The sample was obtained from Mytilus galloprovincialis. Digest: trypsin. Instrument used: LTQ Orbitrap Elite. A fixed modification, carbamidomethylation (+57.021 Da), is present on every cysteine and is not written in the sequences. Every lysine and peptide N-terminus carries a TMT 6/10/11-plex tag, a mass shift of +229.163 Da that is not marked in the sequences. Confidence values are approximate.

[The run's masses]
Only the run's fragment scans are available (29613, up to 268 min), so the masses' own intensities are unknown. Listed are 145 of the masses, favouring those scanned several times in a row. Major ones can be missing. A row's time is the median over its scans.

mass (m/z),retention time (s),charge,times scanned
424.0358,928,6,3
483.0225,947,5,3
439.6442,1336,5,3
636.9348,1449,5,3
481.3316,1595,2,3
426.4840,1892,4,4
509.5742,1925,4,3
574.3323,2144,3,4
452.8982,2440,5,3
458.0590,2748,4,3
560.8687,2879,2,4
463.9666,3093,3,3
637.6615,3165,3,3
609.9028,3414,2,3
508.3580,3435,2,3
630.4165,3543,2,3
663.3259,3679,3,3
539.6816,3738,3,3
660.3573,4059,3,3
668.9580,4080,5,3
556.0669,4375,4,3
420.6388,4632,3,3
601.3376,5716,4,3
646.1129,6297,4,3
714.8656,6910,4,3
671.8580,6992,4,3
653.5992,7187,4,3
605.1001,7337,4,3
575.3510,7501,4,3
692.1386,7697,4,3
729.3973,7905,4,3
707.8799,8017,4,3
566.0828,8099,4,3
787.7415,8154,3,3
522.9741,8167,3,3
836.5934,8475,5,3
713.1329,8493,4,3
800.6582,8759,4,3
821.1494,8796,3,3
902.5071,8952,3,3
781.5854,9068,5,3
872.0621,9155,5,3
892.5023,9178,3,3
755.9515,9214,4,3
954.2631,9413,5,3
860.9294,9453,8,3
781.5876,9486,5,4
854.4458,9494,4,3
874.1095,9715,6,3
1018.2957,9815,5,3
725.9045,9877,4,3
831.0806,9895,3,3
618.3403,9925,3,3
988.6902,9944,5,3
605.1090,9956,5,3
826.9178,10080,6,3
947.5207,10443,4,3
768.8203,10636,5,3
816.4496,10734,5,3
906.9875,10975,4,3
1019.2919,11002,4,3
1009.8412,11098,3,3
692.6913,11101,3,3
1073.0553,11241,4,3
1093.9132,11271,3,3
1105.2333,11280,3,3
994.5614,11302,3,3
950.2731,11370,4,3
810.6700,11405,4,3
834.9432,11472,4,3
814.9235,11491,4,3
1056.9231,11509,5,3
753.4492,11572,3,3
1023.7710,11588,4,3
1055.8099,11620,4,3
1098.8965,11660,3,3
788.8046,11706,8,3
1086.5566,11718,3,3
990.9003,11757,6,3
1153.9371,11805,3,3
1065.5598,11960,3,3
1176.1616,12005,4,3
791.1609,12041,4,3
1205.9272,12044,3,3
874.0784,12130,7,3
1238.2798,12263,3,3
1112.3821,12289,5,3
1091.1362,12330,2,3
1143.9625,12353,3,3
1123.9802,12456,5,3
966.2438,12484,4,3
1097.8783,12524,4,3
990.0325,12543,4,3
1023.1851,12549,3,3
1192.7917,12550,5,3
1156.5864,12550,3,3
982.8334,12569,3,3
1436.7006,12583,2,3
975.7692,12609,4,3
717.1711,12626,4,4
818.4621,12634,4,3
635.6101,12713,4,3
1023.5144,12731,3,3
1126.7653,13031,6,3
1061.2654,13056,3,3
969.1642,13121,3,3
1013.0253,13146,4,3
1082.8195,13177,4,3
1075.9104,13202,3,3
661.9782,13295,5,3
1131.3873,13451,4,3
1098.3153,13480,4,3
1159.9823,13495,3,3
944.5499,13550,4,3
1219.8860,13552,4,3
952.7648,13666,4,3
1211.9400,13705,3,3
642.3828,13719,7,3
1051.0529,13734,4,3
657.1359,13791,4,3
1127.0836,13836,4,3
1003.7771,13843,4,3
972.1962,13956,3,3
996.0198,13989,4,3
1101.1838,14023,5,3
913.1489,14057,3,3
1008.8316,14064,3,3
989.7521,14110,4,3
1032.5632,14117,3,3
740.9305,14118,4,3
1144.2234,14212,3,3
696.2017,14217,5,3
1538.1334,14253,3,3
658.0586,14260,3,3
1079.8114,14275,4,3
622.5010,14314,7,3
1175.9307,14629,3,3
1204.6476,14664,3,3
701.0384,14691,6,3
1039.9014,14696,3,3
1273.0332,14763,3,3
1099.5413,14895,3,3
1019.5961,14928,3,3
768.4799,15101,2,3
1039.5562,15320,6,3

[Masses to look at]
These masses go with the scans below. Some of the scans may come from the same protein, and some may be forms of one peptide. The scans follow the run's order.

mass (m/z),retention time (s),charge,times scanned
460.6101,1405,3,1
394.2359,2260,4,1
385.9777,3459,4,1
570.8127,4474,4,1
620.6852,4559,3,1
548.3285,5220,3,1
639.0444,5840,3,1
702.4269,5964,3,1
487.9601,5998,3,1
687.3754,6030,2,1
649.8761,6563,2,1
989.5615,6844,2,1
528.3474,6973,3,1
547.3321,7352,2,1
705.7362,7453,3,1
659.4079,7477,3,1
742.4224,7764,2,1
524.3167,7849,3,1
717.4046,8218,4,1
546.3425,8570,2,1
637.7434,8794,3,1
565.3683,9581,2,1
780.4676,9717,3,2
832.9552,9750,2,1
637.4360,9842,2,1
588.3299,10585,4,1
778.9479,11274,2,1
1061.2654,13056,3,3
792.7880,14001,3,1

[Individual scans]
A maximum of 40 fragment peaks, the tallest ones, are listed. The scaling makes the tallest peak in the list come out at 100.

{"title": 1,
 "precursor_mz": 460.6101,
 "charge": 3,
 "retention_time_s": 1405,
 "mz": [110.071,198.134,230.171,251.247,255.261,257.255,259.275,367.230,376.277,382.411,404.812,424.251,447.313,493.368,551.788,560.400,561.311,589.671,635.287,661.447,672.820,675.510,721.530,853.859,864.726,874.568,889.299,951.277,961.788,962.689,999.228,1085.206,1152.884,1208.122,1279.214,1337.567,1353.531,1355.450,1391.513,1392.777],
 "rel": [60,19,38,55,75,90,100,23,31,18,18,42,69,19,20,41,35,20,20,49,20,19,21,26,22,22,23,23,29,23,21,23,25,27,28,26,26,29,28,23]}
What it could be:
* HGHSATLAK	99%
Labelled peaks:
immonium H	110.071
tag ion	230.171
b(1)	367.230
y(1)	376.277
b(2)	424.251
y(2)	447.313
y(3)	560.400
b(3)	561.311
y(4)	661.447

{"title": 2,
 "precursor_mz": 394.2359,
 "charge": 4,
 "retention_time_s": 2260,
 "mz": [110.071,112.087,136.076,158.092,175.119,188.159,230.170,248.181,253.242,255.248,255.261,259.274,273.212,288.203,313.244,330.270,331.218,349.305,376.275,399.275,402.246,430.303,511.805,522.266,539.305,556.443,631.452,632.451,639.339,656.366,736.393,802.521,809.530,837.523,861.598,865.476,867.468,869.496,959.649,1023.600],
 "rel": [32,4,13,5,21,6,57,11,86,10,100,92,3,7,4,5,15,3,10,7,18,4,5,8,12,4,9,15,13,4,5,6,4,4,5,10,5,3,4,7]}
What it could be:
* KYSPTHNIR	99%
Labelled peaks:
immonium H	110.071
immonium R-NH3	112.087
immonium Y	136.076
y(1)-NH3	158.092
y(1)	175.119
tag ion	230.170
y(2)	288.203
y(3)	402.246
y(4)	539.305
a(3)	809.530
b(3)	837.523

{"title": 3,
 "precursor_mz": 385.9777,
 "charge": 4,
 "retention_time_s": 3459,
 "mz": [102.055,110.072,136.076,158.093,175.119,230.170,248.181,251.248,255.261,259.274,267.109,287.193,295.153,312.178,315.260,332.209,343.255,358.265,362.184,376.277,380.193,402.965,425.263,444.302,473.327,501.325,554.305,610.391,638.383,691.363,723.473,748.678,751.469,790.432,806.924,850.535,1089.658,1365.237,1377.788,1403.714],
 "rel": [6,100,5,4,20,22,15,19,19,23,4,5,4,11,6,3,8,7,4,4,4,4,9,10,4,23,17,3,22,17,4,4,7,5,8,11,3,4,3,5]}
What it could be:
* ITGHLVHELHR	99%
Labelled peaks:
immonium E	102.055
immonium H	110.072
y(1)-NH3	158.093
y(1)	175.119
tag ion	230.170
int HE	267.109
y(2)-NH3	295.153
y(2)	312.178
a(1)	315.260
b(1)	343.255
int HEL-H2O	362.184
int HEL	380.193
y(3)	425.263
b(2)	444.302
a(3)	473.327
b(3)	501.325
y(4)	554.305
a(4)	610.391
b(4)	638.383
y(5)	691.363
a(5)	723.473
b(5)	751.469
y(6)	790.432
b(6)	850.535

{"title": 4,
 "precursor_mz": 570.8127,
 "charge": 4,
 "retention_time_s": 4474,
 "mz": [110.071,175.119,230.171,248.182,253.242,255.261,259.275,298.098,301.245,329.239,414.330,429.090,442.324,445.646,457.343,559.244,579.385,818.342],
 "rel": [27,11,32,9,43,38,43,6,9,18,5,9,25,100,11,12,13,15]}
What it could be:
* VLHPGKLCVCVHCSR	90%
Labelled peaks:
immonium H	110.071
y(1)	175.119
tag ion	230.171
a(1)	301.245
b(1)	329.239
a(2)	414.330
b(2)	442.324
y(4)	559.244
b(3)	579.385
y(6)	818.342

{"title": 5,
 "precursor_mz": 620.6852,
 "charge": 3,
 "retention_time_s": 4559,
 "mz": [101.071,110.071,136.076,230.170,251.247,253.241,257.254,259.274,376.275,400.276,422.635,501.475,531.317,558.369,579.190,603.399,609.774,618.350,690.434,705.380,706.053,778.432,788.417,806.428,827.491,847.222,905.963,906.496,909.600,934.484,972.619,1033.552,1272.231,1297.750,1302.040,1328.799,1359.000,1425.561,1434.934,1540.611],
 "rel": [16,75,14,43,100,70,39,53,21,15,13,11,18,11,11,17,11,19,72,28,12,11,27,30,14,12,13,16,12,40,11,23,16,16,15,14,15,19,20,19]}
What it could be:
* AVMSSTQVHSNLK	75%
Labelled peaks:
immonium Q	101.071
immonium H	110.071
tag ion	230.170
y(1)	376.275
b(2)	400.276
b(3)	531.317
y(3)	603.399
b(4)	618.350
y(4)	690.434
b(5)	705.380
a(6)	778.432
b(6)-H2O	788.417
b(6)	806.428
y(5)	827.491
a(7)	906.496
b(7)	934.484
b(8)	1033.552

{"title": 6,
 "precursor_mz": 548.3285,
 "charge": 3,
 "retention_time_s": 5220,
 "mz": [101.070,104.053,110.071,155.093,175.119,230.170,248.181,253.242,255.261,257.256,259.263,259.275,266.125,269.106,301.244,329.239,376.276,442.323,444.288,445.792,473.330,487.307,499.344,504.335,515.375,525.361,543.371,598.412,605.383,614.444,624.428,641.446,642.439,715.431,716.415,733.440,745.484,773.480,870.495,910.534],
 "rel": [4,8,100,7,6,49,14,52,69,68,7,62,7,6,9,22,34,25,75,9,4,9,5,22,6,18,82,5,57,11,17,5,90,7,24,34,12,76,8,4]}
What it could be:
* VLTVMHQTQK	99%
Labelled peaks:
immonium Q	101.070
immonium M	104.053
immonium H	110.071
tag ion	230.170
int HQ	266.125
int MH	269.106
a(1)	301.244
b(1)	329.239
y(1)	376.276
b(2)	442.323
y(2)-NH3	487.307
y(2)	504.335
a(3)	515.375
b(3)-H2O	525.361
b(3)	543.371
y(3)	605.383
a(4)	614.444
b(4)-H2O	624.428
b(4)	642.439
y(4)-H2O	715.431
y(4)-NH3	716.415
y(4)	733.440
a(5)	745.484
b(5)	773.480
y(5)	870.495
b(6)	910.534

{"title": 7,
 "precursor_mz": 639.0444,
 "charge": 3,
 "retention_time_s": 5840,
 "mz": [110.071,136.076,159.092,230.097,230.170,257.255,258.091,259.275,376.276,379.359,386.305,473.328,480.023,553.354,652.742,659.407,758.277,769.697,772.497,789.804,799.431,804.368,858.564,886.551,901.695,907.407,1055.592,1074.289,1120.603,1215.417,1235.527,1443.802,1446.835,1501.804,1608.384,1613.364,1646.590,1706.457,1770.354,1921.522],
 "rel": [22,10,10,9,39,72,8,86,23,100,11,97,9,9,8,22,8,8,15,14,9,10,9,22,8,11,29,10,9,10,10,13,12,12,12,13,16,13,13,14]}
What it could be:
* KQGNPCIWPK	95%
Labelled peaks:
immonium W	159.092
tag ion	230.170
y(1)	376.276
y(2)	473.328
y(3)	659.407
b(4)	886.551

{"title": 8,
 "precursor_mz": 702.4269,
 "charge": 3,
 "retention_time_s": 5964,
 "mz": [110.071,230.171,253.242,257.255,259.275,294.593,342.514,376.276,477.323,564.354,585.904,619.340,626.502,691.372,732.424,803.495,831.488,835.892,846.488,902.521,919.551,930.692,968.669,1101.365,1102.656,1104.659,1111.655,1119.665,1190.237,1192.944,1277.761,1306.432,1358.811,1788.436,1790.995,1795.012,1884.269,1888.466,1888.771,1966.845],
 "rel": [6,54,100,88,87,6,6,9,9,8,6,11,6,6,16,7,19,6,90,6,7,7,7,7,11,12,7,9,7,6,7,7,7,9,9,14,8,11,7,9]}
What it could be:
* QGGFLVAKPGQSTK	99%
Labelled peaks:
tag ion	230.171
y(1)	376.276
y(2)	477.323
y(3)	564.354
b(4)	619.340
b(5)	732.424
a(6)	803.495
b(6)	831.488
y(6)	846.488
b(7)	902.521

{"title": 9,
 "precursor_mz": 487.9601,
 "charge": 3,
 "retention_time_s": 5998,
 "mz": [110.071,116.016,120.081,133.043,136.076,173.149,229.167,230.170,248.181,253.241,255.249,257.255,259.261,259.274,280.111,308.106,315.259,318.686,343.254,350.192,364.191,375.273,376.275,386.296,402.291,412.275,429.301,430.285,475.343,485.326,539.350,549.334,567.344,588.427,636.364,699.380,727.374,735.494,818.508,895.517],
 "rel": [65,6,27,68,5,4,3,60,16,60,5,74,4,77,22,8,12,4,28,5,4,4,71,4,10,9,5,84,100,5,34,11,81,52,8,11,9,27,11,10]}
What it could be:
* LSHCFIVK	99%
Labelled peaks:
immonium H	110.071
immonium F	120.081
immonium C(cam)	133.043
tag ion	230.170
int CF-CO	280.111
int CF	308.106
a(1)	315.259
b(1)	343.254
b(4)++	364.191
y(1)	376.275
a(2)	402.291
b(2)-H2O	412.275
b(2)	430.285
y(2)	475.343
a(3)	539.350
b(3)-H2O	549.334
b(3)	567.344
y(3)	588.427
a(4)	699.380
b(4)	727.374
y(4)	735.494
y(5)	895.517

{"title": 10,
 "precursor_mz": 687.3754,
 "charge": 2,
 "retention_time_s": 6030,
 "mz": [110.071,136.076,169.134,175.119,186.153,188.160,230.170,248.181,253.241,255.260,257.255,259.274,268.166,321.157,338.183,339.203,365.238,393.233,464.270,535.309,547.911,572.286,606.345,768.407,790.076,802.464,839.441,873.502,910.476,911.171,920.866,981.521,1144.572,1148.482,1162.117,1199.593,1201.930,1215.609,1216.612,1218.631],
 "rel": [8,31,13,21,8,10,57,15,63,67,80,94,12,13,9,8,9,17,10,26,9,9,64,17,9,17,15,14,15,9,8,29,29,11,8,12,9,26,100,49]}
What it could be:
* YAAAPVAYYR	99%
Labelled peaks:
immonium Y	136.076
y(1)	175.119
tag ion	230.170
int APV	268.166
y(2)-NH3	321.157
y(2)	338.183
int AAPV	339.203
a(1)	365.238
b(1)	393.233
b(2)	464.270
b(3)	535.309
y(4)	572.286
b(4)	606.345
y(6)	768.407
b(6)	802.464
y(7)	839.441
b(7)	873.502
y(8)	910.476
y(9)	981.521

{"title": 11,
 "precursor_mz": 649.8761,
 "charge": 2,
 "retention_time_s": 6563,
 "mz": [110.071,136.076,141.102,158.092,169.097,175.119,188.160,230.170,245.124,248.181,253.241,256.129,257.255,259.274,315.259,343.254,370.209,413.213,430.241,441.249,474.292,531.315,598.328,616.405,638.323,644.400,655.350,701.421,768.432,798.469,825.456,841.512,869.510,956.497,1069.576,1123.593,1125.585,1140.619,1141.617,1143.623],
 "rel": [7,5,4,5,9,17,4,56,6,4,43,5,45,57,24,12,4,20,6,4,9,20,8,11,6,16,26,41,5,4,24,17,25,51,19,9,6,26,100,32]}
What it could be:
* IMGIGPAPASR	99%
Labelled peaks:
int PA-CO	141.102
y(1)-NH3	158.092
int PA	169.097
y(1)	175.119
tag ion	230.170
y(2)-NH3	245.124
int PAS	256.129
a(1)	315.259
b(1)	343.254
y(4)-NH3	413.213
y(4)	430.241
b(2)	474.292
b(3)	531.315
y(6)	598.328
a(4)	616.405
y(7)-NH3	638.323
b(4)	644.400
y(7)	655.350
b(5)	701.421
y(8)	768.432
b(6)	798.469
y(9)	825.456
a(7)	841.512
b(7)	869.510
y(10)	956.497

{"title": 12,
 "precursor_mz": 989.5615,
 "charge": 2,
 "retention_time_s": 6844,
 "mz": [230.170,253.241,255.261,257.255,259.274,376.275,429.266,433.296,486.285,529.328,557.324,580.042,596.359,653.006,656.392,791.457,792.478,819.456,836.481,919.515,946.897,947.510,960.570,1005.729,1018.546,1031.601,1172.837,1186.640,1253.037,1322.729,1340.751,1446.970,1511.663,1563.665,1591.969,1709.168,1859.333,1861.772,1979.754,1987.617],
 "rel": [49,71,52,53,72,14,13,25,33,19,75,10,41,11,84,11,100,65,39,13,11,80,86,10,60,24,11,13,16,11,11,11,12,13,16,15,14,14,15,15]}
What it could be:
* GAAGAVYQAPAPVYGK	99%
Labelled peaks:
tag ion	230.170
y(1)	376.275
b(3)	429.266
y(2)	433.296
b(4)	486.285
a(5)	529.328
b(5)	557.324
y(3)	596.359
b(6)	656.392
a(7)	791.457
y(5)	792.478
b(7)	819.456
a(8)	919.515
b(8)	947.510
y(7)	960.570
b(9)	1018.546
y(8)	1031.601
b(11)	1186.640
y(10)	1322.729

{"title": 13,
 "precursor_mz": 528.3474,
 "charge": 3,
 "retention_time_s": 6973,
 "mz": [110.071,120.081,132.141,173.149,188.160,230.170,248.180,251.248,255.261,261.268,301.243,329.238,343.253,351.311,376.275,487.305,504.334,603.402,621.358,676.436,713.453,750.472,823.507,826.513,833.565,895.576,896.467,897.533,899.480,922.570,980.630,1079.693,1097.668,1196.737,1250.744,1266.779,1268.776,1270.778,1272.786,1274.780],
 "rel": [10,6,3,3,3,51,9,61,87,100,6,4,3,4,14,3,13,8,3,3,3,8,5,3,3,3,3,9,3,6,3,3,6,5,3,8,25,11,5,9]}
What it could be:
* VKFFVQK	99%
Labelled peaks:
immonium F	120.081
tag ion	230.170
a(1)	301.243
b(1)	329.238
y(1)	376.275
y(2)-NH3	487.305
y(2)	504.334
y(3)	603.402
y(4)	750.472
b(3)	833.565
y(5)	897.533
b(4)	980.630
b(5)	1079.693

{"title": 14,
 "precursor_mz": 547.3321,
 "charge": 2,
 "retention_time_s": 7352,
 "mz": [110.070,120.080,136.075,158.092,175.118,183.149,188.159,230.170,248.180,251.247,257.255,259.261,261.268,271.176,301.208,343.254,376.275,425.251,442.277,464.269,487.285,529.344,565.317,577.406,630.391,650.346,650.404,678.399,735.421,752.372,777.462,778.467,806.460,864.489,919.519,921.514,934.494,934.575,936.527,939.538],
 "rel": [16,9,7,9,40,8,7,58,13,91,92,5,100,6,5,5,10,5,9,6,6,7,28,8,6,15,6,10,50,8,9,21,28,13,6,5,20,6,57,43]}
What it could be:
* SFTLGALR	99%
Labelled peaks:
immonium F	120.080
y(1)-NH3	158.092
y(1)	175.118
tag ion	230.170
y(2)-NH3	271.176
b(2)	464.269
y(5)	529.344
b(3)	565.317
y(6)	630.391
a(4)	650.404
b(4)	678.399
b(5)	735.421
y(7)	777.462
a(6)	778.467
b(6)	806.460

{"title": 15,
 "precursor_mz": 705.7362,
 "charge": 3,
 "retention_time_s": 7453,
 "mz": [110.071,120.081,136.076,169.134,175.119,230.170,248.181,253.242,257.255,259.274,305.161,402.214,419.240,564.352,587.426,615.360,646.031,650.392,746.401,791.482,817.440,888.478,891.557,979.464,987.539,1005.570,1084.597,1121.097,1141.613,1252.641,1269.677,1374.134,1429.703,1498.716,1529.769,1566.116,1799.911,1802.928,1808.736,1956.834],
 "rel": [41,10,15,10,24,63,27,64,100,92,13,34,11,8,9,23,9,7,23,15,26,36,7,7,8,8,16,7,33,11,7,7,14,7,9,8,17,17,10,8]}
What it could be:
* KVCQGPVAAMPVPFR	99%
Labelled peaks:
immonium F	120.081
y(1)	175.119
tag ion	230.170
y(2)-NH3	305.161
y(3)-NH3	402.214
y(3)	419.240
b(1)	587.426
y(5)	615.360
y(6)	746.401
y(7)	817.440
y(8)	888.478
y(9)	987.539
y(10)	1084.597
y(11)	1141.613
y(12)-NH3	1252.641
y(12)	1269.677
y(13)	1429.703

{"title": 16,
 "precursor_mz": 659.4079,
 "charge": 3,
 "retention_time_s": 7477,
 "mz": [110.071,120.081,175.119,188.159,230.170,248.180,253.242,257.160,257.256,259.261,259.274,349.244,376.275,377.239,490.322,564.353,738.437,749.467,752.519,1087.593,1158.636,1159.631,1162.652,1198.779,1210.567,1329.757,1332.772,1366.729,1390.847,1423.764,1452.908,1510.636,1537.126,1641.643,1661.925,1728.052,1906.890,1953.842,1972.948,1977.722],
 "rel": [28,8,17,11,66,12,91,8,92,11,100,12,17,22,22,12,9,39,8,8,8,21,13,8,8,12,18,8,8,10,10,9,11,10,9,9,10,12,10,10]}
What it could be:
* FLPPKGEPAPPIVR	85%
Labelled peaks:
immonium F	120.081
y(1)	175.119
tag ion	230.170
y(2)-NH3	257.160
a(1)	349.244
b(1)	377.239
b(2)	490.322
y(5)-NH3	564.353
b(10)-NH3++	738.437
y(7)	749.467

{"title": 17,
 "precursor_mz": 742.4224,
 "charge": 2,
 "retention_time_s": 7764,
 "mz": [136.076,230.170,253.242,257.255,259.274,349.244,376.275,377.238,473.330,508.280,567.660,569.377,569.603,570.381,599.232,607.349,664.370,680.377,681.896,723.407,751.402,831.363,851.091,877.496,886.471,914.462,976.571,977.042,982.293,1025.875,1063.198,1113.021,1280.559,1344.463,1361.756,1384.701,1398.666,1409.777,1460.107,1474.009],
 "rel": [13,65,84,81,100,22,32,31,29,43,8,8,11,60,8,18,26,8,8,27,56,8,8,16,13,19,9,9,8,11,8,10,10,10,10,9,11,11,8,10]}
What it could be:
* FMVGSYPPK	99%
Labelled peaks:
immonium Y	136.076
tag ion	230.170
a(1)	349.244
y(1)	376.275
b(1)	377.238
y(2)	473.330
b(2)	508.280
y(3)	570.381
b(3)	607.349
b(4)	664.370
a(5)	723.407
b(5)	751.402
y(6)	877.496
a(6)	886.471
b(6)	914.462
y(7)	976.571

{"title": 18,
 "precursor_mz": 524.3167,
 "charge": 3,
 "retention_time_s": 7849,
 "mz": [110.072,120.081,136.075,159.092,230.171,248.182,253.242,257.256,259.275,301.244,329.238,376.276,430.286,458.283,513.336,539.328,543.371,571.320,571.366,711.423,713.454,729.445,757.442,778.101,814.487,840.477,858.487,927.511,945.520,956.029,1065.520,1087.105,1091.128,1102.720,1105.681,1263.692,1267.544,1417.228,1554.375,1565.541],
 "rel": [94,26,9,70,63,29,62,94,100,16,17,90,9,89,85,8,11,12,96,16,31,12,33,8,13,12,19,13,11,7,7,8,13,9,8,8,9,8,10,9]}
What it could be:
* VEIWTSLHK	99%
Labelled peaks:
immonium H	110.072
immonium W	159.092
tag ion	230.171
a(1)	301.244
b(1)	329.238
y(1)	376.276
a(2)	430.286
b(2)	458.283
y(2)	513.336
a(3)	543.371
b(3)	571.366
y(4)	713.454
a(4)	729.445
b(4)	757.442
y(5)	814.487
b(5)-H2O	840.477
b(5)	858.487
b(6)-H2O	927.511
b(6)	945.520

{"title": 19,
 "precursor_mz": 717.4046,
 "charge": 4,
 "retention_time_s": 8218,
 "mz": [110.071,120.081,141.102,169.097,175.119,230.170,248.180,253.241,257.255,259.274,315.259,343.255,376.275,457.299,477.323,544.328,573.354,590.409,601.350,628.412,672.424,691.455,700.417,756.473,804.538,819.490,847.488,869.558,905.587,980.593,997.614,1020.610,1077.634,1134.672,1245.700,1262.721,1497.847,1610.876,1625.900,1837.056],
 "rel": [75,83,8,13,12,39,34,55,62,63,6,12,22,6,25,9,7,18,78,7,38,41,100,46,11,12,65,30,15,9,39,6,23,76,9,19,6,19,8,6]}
What it could be:
* INSGVFPALQGGPHQHQIGAVAVALR	99%
Labelled peaks:
immonium H	110.071
immonium F	120.081
int PA-CO	141.102
int PA	169.097
y(1)	175.119
tag ion	230.170
a(1)	315.259
b(1)	343.255
b(2)	457.299
b(3)	544.328
a(4)	573.354
b(4)	601.350
y(6)	628.412
a(5)	672.424
b(5)	700.417
y(8)	756.473
a(6)	819.490
b(6)	847.488
y(9)	869.558
y(10)-NH3	980.593
y(10)	997.614
y(11)	1134.672
y(12)-NH3	1245.700
y(12)	1262.721
y(16)	1610.876

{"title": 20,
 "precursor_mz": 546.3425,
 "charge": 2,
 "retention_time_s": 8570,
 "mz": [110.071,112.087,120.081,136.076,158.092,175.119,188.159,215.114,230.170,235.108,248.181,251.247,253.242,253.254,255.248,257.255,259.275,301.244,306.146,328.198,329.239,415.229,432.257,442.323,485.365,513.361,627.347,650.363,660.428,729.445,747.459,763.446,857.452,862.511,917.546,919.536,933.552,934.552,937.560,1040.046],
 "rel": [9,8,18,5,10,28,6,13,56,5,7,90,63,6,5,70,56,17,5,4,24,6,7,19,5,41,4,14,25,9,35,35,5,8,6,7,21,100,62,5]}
What it could be:
* VLAFSLGR	99%
Labelled peaks:
immonium R-NH3	112.087
immonium F	120.081
y(1)-NH3	158.092
y(1)	175.119
y(2)-NH3	215.114
tag ion	230.170
a(1)	301.244
int AFS	306.146
y(3)-NH3	328.198
b(1)	329.239
y(4)-NH3	415.229
y(4)	432.257
b(2)	442.323
a(3)	485.365
b(3)	513.361
y(6)	650.363
b(4)	660.428
b(5)-H2O	729.445
b(5)	747.459
y(7)	763.446

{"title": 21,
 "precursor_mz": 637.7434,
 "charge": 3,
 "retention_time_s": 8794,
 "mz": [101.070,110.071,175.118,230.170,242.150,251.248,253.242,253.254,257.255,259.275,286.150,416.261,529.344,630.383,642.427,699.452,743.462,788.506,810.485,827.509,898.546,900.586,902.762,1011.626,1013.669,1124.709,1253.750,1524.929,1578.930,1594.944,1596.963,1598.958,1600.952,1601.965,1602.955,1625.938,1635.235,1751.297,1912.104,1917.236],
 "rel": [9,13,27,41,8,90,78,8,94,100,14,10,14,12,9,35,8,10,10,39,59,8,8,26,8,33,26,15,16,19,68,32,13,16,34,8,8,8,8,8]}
What it could be:
* AKELLAQGLLLQR	99%
Labelled peaks:
immonium Q	101.070
y(1)	175.118
tag ion	230.170
y(2)-NH3	286.150
y(3)	416.261
y(4)	529.344
y(5)	642.427
y(6)	699.452
y(7)-NH3	810.485
y(7)	827.509
y(8)	898.546
b(4)	900.586
y(9)	1011.626
b(5)	1013.669
y(10)	1124.709
y(11)	1253.750

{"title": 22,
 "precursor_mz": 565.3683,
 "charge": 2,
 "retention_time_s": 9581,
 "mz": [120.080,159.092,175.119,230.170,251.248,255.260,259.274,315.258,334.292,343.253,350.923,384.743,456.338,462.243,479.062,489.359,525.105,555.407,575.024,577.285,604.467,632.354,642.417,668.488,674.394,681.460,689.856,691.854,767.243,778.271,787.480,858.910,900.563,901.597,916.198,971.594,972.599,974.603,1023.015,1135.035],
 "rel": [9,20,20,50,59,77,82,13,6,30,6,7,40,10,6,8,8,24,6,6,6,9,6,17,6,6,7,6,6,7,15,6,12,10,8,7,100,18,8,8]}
What it could be:
* LIVIWTR	60%
Labelled peaks:
immonium W	159.092
y(1)	175.119
tag ion	230.170
a(1)	315.258
b(1)	343.253
b(2)	456.338
y(3)	462.243
b(3)	555.407
b(4)	668.488
y(5)	674.394
y(6)	787.480

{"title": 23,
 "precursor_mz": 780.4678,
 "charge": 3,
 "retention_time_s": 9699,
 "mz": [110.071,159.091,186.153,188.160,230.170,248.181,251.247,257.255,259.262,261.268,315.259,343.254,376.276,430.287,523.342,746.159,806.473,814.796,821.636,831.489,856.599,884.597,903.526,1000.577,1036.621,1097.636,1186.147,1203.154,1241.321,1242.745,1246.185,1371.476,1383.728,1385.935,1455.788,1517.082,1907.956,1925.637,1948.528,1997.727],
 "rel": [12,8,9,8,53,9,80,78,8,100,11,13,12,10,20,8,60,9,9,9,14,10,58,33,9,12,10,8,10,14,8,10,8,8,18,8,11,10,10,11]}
What it could be:
* LSPKPFGGPPPPWFK	99%
Labelled peaks:
immonium W	159.091
tag ion	230.170
a(1)	315.259
b(1)	343.254
y(1)	376.276
b(2)	430.287
y(2)	523.342
y(4)	806.473
a(4)	856.599
b(4)	884.597
y(5)	903.526
y(6)	1000.577
y(7)	1097.636
b(8)	1242.745
y(11)	1455.788

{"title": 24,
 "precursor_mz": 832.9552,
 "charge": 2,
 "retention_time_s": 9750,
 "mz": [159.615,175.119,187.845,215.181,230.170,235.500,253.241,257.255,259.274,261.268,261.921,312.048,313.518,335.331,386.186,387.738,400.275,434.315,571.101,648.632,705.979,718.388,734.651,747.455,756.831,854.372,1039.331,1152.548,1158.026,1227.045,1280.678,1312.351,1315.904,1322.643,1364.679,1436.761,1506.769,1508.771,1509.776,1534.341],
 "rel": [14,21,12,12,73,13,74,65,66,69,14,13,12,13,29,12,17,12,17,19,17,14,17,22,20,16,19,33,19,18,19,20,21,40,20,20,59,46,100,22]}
What it could be:
* LGISFSPAPYPMR	80%
Labelled peaks:
y(1)	175.119
tag ion	230.170
y(3)-NH3	386.186
b(2)	400.275
b(5)	747.455
y(10)	1152.548
y(12)	1322.643

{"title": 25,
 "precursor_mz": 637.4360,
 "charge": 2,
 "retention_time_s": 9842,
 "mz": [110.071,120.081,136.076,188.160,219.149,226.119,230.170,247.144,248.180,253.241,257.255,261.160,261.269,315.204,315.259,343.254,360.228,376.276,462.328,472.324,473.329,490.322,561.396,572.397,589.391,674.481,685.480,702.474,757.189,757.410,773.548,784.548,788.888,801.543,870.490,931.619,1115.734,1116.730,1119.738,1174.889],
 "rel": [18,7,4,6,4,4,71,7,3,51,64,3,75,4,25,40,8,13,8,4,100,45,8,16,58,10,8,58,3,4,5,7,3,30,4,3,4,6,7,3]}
What it could be:
* LFVIVPK	99%
Labelled peaks:
immonium F	120.081
int FV-CO	219.149
tag ion	230.170
int FV	247.144
a(1)	315.259
b(1)	343.254
int FVI	360.228
y(1)	376.276
a(2)	462.328
y(2)	473.329
b(2)	490.322
a(3)	561.396
y(3)	572.397
b(3)	589.391
a(4)	674.481
y(4)	685.480
b(4)	702.474
a(5)	773.548
y(5)	784.548
b(5)	801.543
y(6)	931.619

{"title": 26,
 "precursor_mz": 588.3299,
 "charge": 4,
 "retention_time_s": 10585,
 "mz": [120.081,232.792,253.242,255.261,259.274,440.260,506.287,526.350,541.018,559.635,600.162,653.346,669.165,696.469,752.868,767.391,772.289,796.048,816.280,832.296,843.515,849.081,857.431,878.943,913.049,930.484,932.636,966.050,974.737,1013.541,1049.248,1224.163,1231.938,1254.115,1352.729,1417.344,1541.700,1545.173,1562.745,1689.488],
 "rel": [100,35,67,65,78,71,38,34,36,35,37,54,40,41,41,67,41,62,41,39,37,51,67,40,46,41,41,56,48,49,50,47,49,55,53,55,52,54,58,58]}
What it could be:
* EFFNFLPLSNKDPAPR	90%
Labelled peaks:
immonium F	120.081
y(4)	440.260
b(2)	506.287
b(3)	653.346
b(4)	767.391

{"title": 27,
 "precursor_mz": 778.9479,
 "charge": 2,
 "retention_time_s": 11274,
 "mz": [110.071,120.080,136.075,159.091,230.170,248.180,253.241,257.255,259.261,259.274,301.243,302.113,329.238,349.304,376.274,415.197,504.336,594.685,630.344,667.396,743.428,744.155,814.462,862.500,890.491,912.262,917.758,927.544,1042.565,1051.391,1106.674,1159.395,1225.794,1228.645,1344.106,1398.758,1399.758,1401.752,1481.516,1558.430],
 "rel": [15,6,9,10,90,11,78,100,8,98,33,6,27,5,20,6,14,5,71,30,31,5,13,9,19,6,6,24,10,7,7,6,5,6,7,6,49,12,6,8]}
What it could be:
* VWDLFYQK	99%
Labelled peaks:
immonium F	120.080
immonium Y	136.075
immonium W	159.091
tag ion	230.170
a(1)	301.243
b(1)	329.238
y(1)	376.274
int WDL	415.197
y(2)	504.336
b(3)	630.344
y(3)	667.396
b(4)	743.428
y(4)	814.462
a(5)	862.500
b(5)	890.491
y(5)	927.544
y(6)	1042.565
y(7)	1228.645

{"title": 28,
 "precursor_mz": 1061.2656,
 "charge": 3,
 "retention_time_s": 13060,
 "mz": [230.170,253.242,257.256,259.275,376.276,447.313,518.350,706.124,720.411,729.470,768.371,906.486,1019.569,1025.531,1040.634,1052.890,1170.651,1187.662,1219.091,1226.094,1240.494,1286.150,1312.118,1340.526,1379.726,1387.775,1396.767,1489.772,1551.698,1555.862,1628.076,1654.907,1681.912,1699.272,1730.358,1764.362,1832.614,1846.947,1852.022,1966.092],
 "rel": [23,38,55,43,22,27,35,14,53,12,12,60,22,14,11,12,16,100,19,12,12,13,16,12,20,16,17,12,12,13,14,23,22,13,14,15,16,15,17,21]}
What it could be:
* GQSVIRPSDINWVLTVPAIWSDAAK	90%
Labelled peaks:
tag ion	230.170
y(1)	376.276
y(2)	447.313
y(3)	518.350
y(5)	720.411
y(6)	906.486
y(7)	1019.569
y(9)	1187.662
y(11)	1387.775
b(11)	1396.767
b(13)	1681.912

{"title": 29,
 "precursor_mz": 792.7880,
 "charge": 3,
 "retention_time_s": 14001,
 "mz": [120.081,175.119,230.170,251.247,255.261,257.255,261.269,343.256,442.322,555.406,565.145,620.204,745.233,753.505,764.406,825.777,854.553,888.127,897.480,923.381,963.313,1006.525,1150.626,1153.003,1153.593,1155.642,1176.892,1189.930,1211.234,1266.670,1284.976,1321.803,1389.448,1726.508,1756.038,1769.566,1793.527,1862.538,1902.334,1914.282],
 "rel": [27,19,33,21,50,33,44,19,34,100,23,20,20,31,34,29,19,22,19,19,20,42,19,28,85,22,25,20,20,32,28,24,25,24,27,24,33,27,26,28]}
What it could be:
* LVLPTTQQLFELSFLQNR	99%
Labelled peaks:
immonium F	120.081
y(1)	175.119
tag ion	230.170
b(1)	343.256
b(2)	442.322
b(3)	555.406
b(5)	753.505
y(6)	764.406
b(6)	854.553
y(8)	1006.525
y(9)	1153.593
y(10)	1266.670

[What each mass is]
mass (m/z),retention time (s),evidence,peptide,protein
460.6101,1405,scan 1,HGHSATLAK,Death domain-containing protein (A0A3R5Q5S8)
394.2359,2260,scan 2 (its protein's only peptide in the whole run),KYSPTHNIR,LTD domain-containing protein (A0A8B6BUK4) (rests on one peptide)
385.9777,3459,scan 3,ITGHLVHELHR,Acetyl-CoA acyltransferase 2 (A0A8B6EIG3)
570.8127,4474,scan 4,VLHPGKLCVCVHCSR,Myticin A protein (A0A8B6EGG6)
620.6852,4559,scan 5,AVMSSTQVHSNLK (uncertain),-
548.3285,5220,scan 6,VLTVMHQTQK,Large ribosomal subunit protein uL29 (A0A8B6EN17)
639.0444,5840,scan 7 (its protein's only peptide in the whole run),KQGNPCIWPK,UNC-45/Cro1/She4 central domain-containing protein (A0A8B6ECI2) (rests on one peptide)
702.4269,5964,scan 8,QGGFLVAKPGQSTK,protein-lysine 6-oxidase (A0A8B6BYT0)
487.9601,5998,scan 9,LSHCFIVK,acetate--CoA ligase (A0A8B6DFQ1)
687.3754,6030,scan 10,YAAAPVAYYR,"Collagen, type IV, alpha (A0A8B6EZ83)"
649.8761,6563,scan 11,IMGIGPAPASR,Acetyl-CoA acyltransferase 2 (A0A8B6EIG3)
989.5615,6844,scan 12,GAAGAVYQAPAPVYGK,"Collagen, type IV, alpha (A0A8B6EZ83)"
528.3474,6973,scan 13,VKFFVQK,Rho GDP-dissociation inhibitor (A0A8B6HLV6)
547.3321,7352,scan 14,SFTLGALR,"Cytochrome P450, family 2, subfamily J (A0A8B6BHW6)"
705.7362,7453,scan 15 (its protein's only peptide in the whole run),KVCQGPVAAMPVPFR,Betaine-homocysteine S-methyltransferase (A0A8B6E202) (rests on one peptide)
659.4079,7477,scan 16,FLPPKGEPAPPIVR,"Cytochrome P450, family 2, subfamily J (A0A8B6BHW6)"
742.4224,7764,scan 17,FMVGSYPPK,Rho GDP-dissociation inhibitor (A0A8B6HLV6)
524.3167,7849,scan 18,VEIWTSLHK,Uncharacterized protein (A0A8B6BMQ0)
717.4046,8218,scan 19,INSGVFPALQGGPHQHQIGAVAVALR,Serine hydroxymethyltransferase (A0A8B6GKD8)
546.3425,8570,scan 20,VLAFSLGR,"Cytochrome P450, family 2, subfamily J (A0A8B6BHW6)"
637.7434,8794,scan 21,AKELLAQGLLLQR,Eukaryotic translation initiation factor 3 subunit C (A0A8B6D4L3)
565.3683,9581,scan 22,LIVIWTR (uncertain),"Ig-like domain-containing protein (A0A8B6DZ33), if the peptide is right"
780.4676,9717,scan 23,LSPKPFGGPPPPWFK,protein-disulfide reductase (A0A8B6C4N8)
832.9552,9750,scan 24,LGISFSPAPYPMR (uncertain),"Cytochrome P450, family 2, subfamily J (A0A8B6BHW6), if the peptide is right"
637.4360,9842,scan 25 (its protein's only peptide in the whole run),LFVIVPK,RRM domain-containing protein (A0A8B6EXY4) (rests on one peptide)
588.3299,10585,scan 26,EFFNFLPLSNKDPAPR,"Propionyl-CoA carboxylase beta chain, mitochondrial (A0A8B6EPF5)"
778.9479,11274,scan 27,VWDLFYQK,Eukaryotic translation initiation factor 3 subunit C (A0A8B6D4L3)
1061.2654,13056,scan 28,GQSVIRPSDINWVLTVPAIWSDAAK,Uncharacterized protein (A0A8B6BMQ0)
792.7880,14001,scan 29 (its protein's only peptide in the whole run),LVLPTTQQLFELSFLQNR,ubiquitinyl hydrolase 1 (A0A8B6HE26) (rests on one peptide)

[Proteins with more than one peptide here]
- Scans 3 and 11: 2 peptides of Acetyl-CoA acyltransferase 2 (MGAL_10B026867, A0A8B6EIG3). These scans cover residues 294-304 and 364-374 of its 399 residues.
- Scans 10 and 12: 2 peptides of Collagen, type IV, alpha (MGAL_10B056450, A0A8B6EZ83). These scans cover residues 71-80 and 264-279 of its 292 residues.
- Scans 13 and 17: 2 peptides of Rho GDP-dissociation inhibitor (MGAL_10B079793, A0A8B6HLV6). These scans cover residues 100-106 and 179-187 of its 238 residues.
- Scans 14, 16 and 20: 3 peptides of Cytochrome P450, family 2, subfamily J (MGAL_10B006431, A0A8B6BHW6). These scans cover residues 133-140, 433-440 and 466-479 of its 498 residues. Scan 24 may belong here too.
- Scans 18 and 28: 2 peptides of Uncharacterized protein (MGAL_10B048713, A0A8B6BMQ0). These scans cover residues 740-764 and 1105-1113 of its 1234 residues.
- Scans 21 and 27: 2 peptides of Eukaryotic translation initiation factor 3 subunit C (MGAL_10B020145, A0A8B6D4L3). These scans cover residues 599-611 and 722-729 of its 907 residues.